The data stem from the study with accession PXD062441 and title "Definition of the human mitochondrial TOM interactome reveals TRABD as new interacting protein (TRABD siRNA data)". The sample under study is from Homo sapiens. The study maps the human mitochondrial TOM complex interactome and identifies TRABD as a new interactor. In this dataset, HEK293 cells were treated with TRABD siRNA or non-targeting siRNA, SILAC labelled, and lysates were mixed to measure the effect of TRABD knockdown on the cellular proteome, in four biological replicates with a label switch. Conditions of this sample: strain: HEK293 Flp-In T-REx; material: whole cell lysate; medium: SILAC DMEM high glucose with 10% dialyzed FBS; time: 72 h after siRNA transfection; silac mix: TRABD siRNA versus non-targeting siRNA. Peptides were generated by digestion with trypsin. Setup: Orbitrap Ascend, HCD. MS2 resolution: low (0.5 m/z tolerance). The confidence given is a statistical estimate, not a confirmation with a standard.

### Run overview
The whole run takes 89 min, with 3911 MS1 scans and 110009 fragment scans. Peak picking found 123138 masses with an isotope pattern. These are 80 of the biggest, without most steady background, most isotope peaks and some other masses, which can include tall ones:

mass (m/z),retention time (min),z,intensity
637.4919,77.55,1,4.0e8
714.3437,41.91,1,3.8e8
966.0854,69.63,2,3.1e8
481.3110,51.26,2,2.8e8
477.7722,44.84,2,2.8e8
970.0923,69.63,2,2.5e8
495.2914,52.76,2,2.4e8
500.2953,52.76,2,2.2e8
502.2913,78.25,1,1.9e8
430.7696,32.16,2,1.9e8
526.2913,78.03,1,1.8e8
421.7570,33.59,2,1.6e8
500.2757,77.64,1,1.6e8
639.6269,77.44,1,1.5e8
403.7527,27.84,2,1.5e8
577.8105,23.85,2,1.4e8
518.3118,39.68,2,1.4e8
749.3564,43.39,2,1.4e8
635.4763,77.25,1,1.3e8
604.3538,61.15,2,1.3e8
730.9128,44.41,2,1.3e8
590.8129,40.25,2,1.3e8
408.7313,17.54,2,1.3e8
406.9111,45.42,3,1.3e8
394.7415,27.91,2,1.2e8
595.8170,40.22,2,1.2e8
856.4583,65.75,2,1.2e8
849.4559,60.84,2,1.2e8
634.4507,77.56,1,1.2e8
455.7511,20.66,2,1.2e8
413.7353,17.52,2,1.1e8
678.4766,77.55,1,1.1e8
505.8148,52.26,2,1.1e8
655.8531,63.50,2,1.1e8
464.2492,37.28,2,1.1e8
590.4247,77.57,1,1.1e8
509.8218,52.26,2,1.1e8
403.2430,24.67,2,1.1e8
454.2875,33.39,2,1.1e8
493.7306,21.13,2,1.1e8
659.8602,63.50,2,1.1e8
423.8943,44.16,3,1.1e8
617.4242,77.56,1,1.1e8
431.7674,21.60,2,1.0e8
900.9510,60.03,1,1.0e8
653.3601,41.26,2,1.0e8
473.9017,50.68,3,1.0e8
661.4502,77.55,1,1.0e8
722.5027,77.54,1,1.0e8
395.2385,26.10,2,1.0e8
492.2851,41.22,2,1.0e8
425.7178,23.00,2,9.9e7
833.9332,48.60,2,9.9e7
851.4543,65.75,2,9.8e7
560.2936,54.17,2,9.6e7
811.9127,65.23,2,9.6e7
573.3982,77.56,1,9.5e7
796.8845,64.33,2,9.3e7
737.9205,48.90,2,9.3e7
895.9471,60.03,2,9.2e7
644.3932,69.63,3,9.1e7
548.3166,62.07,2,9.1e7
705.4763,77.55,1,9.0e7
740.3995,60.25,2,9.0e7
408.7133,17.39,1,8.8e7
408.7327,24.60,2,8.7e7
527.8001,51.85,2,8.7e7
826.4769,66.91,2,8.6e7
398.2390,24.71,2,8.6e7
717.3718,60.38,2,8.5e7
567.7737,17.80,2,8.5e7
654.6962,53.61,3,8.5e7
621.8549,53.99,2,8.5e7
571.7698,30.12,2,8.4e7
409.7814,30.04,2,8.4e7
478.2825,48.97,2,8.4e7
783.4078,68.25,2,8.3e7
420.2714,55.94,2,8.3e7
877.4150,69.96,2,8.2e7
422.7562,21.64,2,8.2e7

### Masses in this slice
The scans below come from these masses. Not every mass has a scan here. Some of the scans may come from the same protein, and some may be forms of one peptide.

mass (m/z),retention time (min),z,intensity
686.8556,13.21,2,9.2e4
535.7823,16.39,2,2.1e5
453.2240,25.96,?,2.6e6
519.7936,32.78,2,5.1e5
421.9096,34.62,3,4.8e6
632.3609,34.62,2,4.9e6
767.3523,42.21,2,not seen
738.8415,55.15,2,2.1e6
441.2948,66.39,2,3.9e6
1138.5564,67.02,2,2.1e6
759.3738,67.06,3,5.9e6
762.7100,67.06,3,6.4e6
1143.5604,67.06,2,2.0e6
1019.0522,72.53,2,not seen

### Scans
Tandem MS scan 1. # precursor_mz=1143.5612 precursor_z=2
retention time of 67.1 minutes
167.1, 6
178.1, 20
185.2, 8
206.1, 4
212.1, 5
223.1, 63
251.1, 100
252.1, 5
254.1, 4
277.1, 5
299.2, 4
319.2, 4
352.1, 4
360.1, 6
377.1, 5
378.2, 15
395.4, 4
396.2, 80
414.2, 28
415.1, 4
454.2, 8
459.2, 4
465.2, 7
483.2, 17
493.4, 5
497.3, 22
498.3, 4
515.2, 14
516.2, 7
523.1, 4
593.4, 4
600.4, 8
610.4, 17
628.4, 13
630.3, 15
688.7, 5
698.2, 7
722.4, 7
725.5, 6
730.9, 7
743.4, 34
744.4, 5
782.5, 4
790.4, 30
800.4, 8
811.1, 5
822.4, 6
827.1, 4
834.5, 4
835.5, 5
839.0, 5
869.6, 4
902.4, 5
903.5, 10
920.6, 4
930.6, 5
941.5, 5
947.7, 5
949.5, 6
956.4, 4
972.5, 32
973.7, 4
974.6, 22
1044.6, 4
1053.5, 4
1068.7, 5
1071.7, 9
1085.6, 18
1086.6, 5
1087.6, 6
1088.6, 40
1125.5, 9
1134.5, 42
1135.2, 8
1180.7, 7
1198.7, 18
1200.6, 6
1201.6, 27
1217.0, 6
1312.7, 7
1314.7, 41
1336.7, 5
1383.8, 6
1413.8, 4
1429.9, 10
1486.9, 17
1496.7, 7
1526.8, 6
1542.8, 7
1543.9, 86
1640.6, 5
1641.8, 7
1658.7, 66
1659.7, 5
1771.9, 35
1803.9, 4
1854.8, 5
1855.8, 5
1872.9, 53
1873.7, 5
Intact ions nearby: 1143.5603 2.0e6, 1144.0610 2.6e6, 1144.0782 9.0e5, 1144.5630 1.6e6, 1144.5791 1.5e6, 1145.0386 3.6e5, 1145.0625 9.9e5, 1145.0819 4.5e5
Likeliest peptide: HLYTLDGGDIINALC[+57.0215]FSPNR[+10.0083]
Assignment confidence: very high, 99%
Source protein: Small ribosomal subunit protein RACK1 (RACK1, P63244)
Peak assignments: b2+ (251.1); y14+ (1543.9); y3+ or b3-H2O+ (396.2); y15+ (1658.7); a2+ (223.1); y17+ (1872.9); prec-H2O++ (1134.5); y11+ (1314.7); y9+ (1088.6); y16+ (1771.9); b6+ (743.4); b9+ (972.5); y6+ (790.4); b3+ (414.2); y10+ (1201.6); b4-H2O+ (497.3); y8+ (974.6); b11+ (1198.7); b10+ (1085.6); b5-H2O+ (610.4); y4+ (483.2); y13+ (1486.9); y5+ (630.3); y3-H2O+ (378.2); b4+ (515.2); b5+ (628.4); y7+ (903.5); y12+ (1429.9); y9-NH3+ (1071.7); b7+ (800.4); a5+ (600.4); y1+ (185.2); b12+ (1312.7); y4-H2O+ (465.2); y15-NH3+ (1641.8); b14+ (1496.7); b11-H2O+ (1180.7); b6-H2O+ (725.5); y1-H2O+ (167.1); y14-NH3+ (1526.8); b13+ (1383.8); y15+ isotope (1659.7); b6+ isotope (744.4); y17+ isotope (1873.7); b10+ isotope (1086.6); b3+ isotope (415.1); b9+ isotope (973.7); b4-H2O+ isotope (498.3); y2+ (299.2); b7-H2O+ (782.5); b16+ (1803.9)

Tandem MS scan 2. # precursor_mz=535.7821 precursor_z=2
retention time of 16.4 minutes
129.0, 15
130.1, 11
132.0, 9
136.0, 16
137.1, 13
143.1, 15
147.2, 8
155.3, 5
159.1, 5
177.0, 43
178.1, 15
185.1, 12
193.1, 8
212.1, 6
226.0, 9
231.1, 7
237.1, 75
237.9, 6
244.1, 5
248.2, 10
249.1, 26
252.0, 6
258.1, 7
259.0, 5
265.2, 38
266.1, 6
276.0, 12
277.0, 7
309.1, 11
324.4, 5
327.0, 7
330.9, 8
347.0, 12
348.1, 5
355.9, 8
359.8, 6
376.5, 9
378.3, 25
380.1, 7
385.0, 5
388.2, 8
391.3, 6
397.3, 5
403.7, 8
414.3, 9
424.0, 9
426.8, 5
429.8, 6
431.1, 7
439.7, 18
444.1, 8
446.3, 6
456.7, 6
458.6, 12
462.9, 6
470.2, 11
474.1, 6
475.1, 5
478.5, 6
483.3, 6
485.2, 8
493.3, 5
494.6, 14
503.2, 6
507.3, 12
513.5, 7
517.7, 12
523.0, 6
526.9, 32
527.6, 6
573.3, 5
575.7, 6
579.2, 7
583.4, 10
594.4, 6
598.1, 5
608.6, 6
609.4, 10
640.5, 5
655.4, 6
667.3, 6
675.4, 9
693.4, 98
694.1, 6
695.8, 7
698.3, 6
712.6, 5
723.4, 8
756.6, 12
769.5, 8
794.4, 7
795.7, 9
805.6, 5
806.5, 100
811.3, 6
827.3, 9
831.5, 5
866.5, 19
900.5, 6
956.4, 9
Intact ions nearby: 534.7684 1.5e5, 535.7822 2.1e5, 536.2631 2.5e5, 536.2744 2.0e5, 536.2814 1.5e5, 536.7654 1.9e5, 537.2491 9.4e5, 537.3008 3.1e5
Likeliest peptide: TYLGEEGK[+8.0142]R[+10.0083]
Assignment confidence: very high, 99%
Source protein: N-terminal Xaa-Pro-Lys N-methyltransferase 1 (NTMT1, Q9BV86)
Peak assignments: y7+ (806.5); y6+ (693.4); a2+ (237.1); b2+ (265.2); prec-H2O++ (526.9); y3+ or b3+ (378.3); immonium Y (136.0); y4+ (507.3); y1+ (185.1); y6-H2O+ or b6-H2O+ (675.4); y7++ (403.7)

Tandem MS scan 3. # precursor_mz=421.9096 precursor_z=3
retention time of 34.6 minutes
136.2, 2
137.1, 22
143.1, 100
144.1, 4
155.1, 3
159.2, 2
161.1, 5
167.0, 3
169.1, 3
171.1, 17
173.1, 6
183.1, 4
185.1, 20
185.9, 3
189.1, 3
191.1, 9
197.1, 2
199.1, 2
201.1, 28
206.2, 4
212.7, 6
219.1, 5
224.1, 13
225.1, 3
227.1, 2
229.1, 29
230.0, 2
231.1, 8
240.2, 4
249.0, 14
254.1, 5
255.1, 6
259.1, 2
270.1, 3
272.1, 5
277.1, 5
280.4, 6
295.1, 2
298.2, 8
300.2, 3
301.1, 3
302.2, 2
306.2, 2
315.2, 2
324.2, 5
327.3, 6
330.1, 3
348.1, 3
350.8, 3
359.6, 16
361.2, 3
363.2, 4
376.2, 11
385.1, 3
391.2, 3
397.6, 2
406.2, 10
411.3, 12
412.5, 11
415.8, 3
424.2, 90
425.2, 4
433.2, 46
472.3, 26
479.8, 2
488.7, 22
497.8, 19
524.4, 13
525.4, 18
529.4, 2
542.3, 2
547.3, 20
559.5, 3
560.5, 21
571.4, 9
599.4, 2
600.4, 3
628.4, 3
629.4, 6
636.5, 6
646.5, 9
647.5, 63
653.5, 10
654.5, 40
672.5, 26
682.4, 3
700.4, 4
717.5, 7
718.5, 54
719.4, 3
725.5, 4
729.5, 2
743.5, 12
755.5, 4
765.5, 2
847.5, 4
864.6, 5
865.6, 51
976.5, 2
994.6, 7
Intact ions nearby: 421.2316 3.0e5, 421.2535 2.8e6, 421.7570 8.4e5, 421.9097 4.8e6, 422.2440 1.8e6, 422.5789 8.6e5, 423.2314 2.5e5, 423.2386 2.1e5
Likeliest peptide: GIVEFASK[+8.0142]PAAR[+10.0083]
Assignment confidence: very high, 99%
Source protein: Splicing factor, proline- and glutamine-rich (SFPQ, P23246)
Peak assignments: a2+ (143.1); y4+ (424.2); y6+ (647.5); y7+ (718.5); y8+ (865.6); y8++ (433.2); y5+ (560.5); y1+ (185.1); y10++ (547.3); y9++ (497.8); b2+ (171.1); y4-H2O+ (406.2); y9+ (994.6); y3+ (327.3); y4+ isotope (425.2); y7+ isotope (719.4); b3+ (270.1)

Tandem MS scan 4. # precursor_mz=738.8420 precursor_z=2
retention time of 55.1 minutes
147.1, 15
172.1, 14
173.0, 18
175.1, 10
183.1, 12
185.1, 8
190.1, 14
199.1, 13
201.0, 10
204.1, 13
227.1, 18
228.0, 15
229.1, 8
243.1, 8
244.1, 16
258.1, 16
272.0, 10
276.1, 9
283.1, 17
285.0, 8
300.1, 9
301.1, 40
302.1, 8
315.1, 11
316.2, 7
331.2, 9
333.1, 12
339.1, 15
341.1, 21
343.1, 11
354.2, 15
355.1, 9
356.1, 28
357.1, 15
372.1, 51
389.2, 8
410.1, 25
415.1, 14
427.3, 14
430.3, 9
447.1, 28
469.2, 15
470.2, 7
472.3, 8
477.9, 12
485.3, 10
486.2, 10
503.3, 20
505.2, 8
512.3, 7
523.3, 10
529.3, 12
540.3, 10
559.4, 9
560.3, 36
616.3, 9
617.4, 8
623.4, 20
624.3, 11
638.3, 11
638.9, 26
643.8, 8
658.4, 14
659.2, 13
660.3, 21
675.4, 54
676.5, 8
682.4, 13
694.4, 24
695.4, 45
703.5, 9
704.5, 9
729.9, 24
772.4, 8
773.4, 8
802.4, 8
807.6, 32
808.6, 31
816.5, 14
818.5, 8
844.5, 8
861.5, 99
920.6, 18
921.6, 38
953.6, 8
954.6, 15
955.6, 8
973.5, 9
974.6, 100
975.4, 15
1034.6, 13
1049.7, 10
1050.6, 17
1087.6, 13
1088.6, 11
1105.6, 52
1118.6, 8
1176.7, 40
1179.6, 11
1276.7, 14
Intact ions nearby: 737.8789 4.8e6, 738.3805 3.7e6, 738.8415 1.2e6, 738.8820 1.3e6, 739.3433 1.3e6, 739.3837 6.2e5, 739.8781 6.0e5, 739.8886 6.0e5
Likeliest peptide: DGQAMLWDLNEGK
Assignment confidence: very high, 99%
Source protein: Small ribosomal subunit protein RACK1 (RACK1, P63244)
Peak assignments: y8+ (974.6); y7+ (861.5); y6+ (675.4); y9+ (1105.6); b4+ (372.1); b3+ (301.1); y10+ (1176.7); y5+ (560.3); y4+ (447.1); prec-H2O++ (729.9); b5+ (503.3); b2+ (173.0); b3-H2O+ (283.1); y8+ isotope (975.4); b4-H2O+ (354.2); y1+ (147.1); y6-NH3+ (658.4); y2+ (204.1); y9-H2O+ (1087.6); y3+ (333.1); b5-NH3+ (486.2); b5-H2O+ (485.3); b6+ (616.3); y6+ isotope (676.5); b7+ (802.4); y7-NH3+ (844.5); y11-H2O++ (643.8)

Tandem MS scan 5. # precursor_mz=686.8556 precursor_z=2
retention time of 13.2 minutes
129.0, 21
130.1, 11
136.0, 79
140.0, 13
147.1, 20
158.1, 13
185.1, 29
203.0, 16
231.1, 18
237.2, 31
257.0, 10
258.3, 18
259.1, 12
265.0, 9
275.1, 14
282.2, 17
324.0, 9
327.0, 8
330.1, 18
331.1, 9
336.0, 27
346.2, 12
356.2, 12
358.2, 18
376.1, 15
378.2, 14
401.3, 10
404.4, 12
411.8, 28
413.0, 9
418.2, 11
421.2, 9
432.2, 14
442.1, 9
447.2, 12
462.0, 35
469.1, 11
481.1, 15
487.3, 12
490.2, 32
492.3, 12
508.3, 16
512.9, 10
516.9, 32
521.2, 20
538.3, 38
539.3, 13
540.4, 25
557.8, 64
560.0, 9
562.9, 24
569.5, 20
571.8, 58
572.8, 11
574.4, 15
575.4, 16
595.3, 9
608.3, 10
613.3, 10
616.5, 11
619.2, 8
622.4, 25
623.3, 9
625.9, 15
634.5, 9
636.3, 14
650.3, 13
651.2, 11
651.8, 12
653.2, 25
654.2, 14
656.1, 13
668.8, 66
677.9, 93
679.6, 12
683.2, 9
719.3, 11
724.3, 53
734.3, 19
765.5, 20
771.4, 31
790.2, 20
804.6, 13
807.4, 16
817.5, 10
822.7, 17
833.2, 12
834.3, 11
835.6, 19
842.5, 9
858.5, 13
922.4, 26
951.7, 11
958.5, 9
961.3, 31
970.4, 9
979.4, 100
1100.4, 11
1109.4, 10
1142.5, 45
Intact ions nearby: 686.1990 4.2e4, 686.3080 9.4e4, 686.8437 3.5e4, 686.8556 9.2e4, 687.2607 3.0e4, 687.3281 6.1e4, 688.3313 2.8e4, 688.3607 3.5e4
Likeliest peptide: EEYEGPNK[+8.0142]K[+8.0142]PR[+10.0083]
Assignment confidence: very high, 99%
Source protein: Splicing factor, proline- and glutamine-rich (SFPQ, P23246)
Peak assignments: prec-H2O++ (677.9); immonium Y (136.0); y9++ (557.8); y1+ (185.1); y10++ (622.4); y6+ (765.5); a2+ (231.1); y2+ (282.2); y7+ (822.7); y3+ (418.2); y8+ (951.7); b5+ (608.3); y3-NH3+ (401.3)

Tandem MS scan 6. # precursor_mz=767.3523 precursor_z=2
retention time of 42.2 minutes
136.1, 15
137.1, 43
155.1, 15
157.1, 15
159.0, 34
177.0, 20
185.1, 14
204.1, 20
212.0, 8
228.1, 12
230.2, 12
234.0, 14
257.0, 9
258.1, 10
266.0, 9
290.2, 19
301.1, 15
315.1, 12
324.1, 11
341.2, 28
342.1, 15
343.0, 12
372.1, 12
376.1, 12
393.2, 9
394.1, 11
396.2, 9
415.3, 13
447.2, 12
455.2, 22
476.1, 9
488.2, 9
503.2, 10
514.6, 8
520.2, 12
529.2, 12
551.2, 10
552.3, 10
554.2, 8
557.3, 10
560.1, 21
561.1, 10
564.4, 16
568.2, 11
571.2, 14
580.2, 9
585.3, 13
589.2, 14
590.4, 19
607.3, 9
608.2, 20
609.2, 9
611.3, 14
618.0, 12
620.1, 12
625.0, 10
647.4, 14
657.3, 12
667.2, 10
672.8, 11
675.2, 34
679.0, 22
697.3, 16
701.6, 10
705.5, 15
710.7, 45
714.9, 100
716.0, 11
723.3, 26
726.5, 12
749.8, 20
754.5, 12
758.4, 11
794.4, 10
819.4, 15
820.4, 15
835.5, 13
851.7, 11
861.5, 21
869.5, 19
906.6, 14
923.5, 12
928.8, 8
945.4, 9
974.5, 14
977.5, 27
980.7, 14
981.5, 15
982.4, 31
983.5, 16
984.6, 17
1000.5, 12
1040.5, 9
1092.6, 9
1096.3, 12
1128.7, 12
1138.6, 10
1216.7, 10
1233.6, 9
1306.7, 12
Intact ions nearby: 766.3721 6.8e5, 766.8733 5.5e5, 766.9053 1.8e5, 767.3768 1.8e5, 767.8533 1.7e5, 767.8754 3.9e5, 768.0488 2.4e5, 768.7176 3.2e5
Against scan 4, the neutral mass is about 57.02 Da heavier. The peaks in common include that scan's b3+, b4+, y2+, y4+, y6+ and y7+. Moved by the same mass: scan 4's y10+ to 1233.6.
Likeliest peptide: DGQAM[+57.0215]LWDLNEGK
Assignment confidence: moderate, 70%
Also possible: [+57.0215]-DGQAMLWDLNEGK - very low, 5%
Localization is not certain.
Source protein: Small ribosomal subunit protein RACK1 (RACK1, P63244), if the peptide is right
Peak assignments, assuming the first: y6+ (675.2); immonium W (159.0); b5+ or y5+ (560.1); y7+ (861.5); y2+ (204.1); b3+ (301.1); b2-H2O+ (155.1); y8+ or b8+ (974.5); b4+ (372.1); y4+ (447.2); y3-H2O+ (315.1); prec-H2O++ (758.4); y10+ (1233.6)

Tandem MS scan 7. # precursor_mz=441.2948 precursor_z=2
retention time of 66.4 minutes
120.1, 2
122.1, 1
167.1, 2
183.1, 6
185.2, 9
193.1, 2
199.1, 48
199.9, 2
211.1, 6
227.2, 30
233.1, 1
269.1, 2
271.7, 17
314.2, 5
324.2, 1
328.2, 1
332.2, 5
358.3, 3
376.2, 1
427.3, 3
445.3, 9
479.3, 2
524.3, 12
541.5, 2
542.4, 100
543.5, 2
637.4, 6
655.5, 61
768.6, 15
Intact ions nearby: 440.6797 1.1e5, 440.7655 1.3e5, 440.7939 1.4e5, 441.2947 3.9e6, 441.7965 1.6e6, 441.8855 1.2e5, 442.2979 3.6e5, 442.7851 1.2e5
Likeliest peptide: LLLPLFR[+10.0083]
Assignment confidence: high, 95%
Also possible: ILLPLFR[+10.0083] - very low, 5%
Leucine and isoleucine cannot be told apart here.
Source protein: N-terminal Xaa-Pro-Lys N-methyltransferase 1 (NTMT1, Q9BV86) (or a close relative)
Peak assignments, assuming the first: y4+ (542.4); y5+ (655.5); a2+ (199.1); b2+ (227.2); y4++ (271.7); y6+ (768.6); y4-H2O+ (524.3); y3+ (445.3); y1+ (185.2); y5-H2O+ (637.4); y2-H2O+ (314.2); y2+ (332.2); y3-H2O+ (427.3); y4+ isotope (543.5); y1-H2O+ (167.1); immonium F (120.1)

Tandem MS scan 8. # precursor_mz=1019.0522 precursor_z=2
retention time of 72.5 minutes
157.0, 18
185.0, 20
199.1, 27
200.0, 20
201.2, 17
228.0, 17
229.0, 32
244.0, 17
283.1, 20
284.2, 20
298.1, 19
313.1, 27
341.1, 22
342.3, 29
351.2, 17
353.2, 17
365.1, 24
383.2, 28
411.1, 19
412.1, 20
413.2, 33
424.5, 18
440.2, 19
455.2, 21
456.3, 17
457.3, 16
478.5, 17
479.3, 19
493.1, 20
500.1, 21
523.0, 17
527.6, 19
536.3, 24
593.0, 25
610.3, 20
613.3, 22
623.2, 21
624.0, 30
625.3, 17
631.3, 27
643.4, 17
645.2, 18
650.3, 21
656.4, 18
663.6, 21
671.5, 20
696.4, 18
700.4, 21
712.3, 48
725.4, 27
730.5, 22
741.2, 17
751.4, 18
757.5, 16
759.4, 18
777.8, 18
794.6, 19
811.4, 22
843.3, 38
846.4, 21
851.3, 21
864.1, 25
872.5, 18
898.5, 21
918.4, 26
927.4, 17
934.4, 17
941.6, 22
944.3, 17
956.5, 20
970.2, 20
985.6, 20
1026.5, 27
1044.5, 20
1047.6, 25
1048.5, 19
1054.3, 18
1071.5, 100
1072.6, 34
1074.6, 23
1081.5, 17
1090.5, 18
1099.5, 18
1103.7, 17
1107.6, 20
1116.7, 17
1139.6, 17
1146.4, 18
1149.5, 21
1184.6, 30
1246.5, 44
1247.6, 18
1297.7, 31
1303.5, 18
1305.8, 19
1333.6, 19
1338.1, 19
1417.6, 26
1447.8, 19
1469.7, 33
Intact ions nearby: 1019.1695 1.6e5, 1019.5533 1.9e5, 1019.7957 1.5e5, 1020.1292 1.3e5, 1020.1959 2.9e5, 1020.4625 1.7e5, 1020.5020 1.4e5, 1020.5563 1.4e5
Likeliest peptide: EVLLLMQALNTLSTPEEK[+8.0142]
Assignment confidence: very low, 35%
Source protein: Gamma-taxilin (TXLNG, Q9NUQ3) (or a close relative), if the peptide is right
Peak assignments: y3+ (413.2); y13+ (1469.7); b2+ (229.0); b3+ (342.3); y9+ (1026.5); y7+ (811.4); b8+ (898.5); b4+ (455.2); b10-H2O+ (1107.6); a6+ (671.5); y2+ (284.2); y10+ (1139.6)

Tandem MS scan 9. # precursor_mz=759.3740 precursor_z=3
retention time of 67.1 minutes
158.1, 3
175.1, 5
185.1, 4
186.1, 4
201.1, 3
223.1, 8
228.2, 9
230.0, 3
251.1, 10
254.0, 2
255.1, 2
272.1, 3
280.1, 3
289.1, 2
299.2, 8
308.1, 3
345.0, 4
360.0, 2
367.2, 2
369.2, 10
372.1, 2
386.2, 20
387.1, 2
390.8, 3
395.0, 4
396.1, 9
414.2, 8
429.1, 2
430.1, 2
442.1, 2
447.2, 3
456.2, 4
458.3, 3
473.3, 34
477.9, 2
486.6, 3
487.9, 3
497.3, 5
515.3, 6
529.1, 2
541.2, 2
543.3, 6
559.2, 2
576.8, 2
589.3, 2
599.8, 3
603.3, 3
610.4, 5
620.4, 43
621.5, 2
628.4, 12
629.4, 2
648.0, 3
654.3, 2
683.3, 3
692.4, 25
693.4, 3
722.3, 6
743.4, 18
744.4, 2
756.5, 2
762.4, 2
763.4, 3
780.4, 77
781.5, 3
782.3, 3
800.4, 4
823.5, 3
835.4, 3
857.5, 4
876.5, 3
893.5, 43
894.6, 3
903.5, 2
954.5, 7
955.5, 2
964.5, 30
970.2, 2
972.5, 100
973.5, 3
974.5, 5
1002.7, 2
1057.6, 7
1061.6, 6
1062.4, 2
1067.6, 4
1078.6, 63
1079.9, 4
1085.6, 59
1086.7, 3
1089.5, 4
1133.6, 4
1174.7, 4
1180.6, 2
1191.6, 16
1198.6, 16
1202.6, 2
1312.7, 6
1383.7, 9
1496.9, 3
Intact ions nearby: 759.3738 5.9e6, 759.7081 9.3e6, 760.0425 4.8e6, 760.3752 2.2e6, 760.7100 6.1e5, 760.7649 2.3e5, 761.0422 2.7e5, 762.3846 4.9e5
Relative to scan 1, this peptide measures about 10.01 Da lighter. The peaks in common include that scan's b6+, b7+, b9+, b10+, b11+, b12+, b13+ and b14+. Shifted by that mass: scan 1's y1+ to 175.1, y2+ to 289.1, y4+ to 473.3, y5+ to 620.4, y6+ to 780.4.
Likeliest peptide: HLYTLDGGDIINALC[+57.0215]FSPNR
Assignment confidence: very high, 99%
Source protein: Small ribosomal subunit protein RACK1 (RACK1, P63244)
Peak assignments: b9+ (972.5); y6+ (780.4); y9+ (1078.6); b10+ (1085.6); y5+ (620.4); y7+ (893.5); y4+ (473.3); y8+ (964.5); b13++ (692.4); y3+ (386.2); b6+ (743.4); y10+ (1191.6); b11+ (1198.6); b5+ (628.4); b2+ (251.1); y3-NH3+ (369.2); b13+ (1383.7); y4-H2O++ (228.2); b3-H2O+ (396.1); a2+ (223.1); b3+ (414.2); b9-H2O+ (954.5); b4+ (515.3); b10++ (543.3); b12+ (1312.7); y1+ (175.1); b5-H2O+ (610.4); b4-H2O+ (497.3); b7+ (800.4); y4-NH3+ (456.2); b10-H2O+ (1067.6); b8+ (857.5); b14+ (1496.9); y6+ isotope (781.5); y7+ isotope (894.6); b11++ (599.8); b10+ isotope (1086.7); y6-NH3+ (763.4); b9+ isotope (973.5); y7++ (447.2); y7-NH3+ (876.5); y5+ isotope (621.5); y2+ (289.1); y6-H2O+ (762.4); b9-H2O+ isotope (955.5); y3+ isotope (387.1); b5+ isotope (629.4); b6+ isotope (744.4)

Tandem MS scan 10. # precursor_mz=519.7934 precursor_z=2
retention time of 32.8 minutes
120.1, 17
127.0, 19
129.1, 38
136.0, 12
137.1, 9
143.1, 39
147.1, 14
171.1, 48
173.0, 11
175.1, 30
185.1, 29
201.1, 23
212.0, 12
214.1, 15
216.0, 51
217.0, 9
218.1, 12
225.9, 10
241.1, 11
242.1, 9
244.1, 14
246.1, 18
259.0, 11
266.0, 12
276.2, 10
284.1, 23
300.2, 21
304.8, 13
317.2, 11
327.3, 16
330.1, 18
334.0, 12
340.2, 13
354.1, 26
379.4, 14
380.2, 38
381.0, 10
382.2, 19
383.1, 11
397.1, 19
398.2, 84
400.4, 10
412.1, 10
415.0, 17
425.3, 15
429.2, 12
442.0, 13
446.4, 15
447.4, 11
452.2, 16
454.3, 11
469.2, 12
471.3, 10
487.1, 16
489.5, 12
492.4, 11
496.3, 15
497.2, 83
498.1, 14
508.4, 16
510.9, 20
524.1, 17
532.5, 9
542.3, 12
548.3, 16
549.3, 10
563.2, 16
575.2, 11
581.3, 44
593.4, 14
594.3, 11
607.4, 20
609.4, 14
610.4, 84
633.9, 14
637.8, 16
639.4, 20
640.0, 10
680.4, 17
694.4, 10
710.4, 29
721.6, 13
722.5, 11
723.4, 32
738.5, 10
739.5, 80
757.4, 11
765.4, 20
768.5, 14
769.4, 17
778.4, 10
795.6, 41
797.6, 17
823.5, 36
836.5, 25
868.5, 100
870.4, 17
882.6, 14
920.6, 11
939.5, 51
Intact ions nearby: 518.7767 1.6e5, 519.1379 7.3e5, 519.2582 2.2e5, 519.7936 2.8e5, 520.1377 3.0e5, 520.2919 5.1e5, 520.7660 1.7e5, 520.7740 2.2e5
Likeliest peptide: VAEELVAAAR[+10.0083]
Assignment confidence: very high, 99%
Source protein: Protein phosphatase 1F (PPM1F, P49593)
Peak assignments: y8+ (868.5); y4+ (398.2); y6+ (610.4); y5+ (497.2); y7+ (739.5); y9+ (939.5); b2+ (171.1); a2+ (143.1); y4-H2O+ (380.2); y1+ (185.1); b3+ (300.2); prec-H2O++ (510.9); y3+ (327.3); y5+ isotope (498.1); b5+ (542.3); b4+ (429.2); y4-H2O+ isotope (381.0)

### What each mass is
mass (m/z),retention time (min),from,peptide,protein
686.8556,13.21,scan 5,EEYEGPNK[+8.0142]K[+8.0142]PR[+10.0083],SFPQ
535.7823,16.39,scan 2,TYLGEEGK[+8.0142]R[+10.0083],NTMT1
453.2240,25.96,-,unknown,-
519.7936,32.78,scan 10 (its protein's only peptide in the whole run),VAEELVAAAR[+10.0083],PPM1F (rests on one peptide)
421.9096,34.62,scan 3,GIVEFASK[+8.0142]PAAR[+10.0083],SFPQ
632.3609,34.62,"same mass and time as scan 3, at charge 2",GIVEFASK[+8.0142]PAAR[+10.0083],SFPQ
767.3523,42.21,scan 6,DGQAM[+57.0215]LWDLNEGK (uncertain),"RACK1, if the peptide is right"
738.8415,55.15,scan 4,DGQAMLWDLNEGK,RACK1
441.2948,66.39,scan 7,LLLPLFR[+10.0083],NTMT1 (or a close relative)
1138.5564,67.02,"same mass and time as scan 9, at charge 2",HLYTLDGGDIINALC[+57.0215]FSPNR,RACK1
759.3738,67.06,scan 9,HLYTLDGGDIINALC[+57.0215]FSPNR,RACK1
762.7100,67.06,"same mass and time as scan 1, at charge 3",HLYTLDGGDIINALC[+57.0215]FSPNR[+10.0083],RACK1
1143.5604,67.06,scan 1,HLYTLDGGDIINALC[+57.0215]FSPNR[+10.0083],RACK1
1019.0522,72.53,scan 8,EVLLLMQALNTLSTPEEK[+8.0142] (only a guess),"TXLNG (or a close relative), if the peptide is right"

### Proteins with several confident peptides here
- Scans 1, 4 and 9: 2 peptides of Small ribosomal subunit protein RACK1 (RACK1, P63244). These scans cover residues 213-245 of its 317 residues. Scan 6 may belong here too.
- Scans 2 and 7: 2 peptides of N-terminal Xaa-Pro-Lys N-methyltransferase 1 (NTMT1, Q9BV86). These scans cover residues 79-85 and 102-110 of its 223 residues. 1 of the peptides could also come from a close relative.
- Scans 3 and 5: 2 peptides of Splicing factor, proline- and glutamine-rich (SFPQ, P23246). These scans cover residues 414-425 and 696-706 of its 707 residues.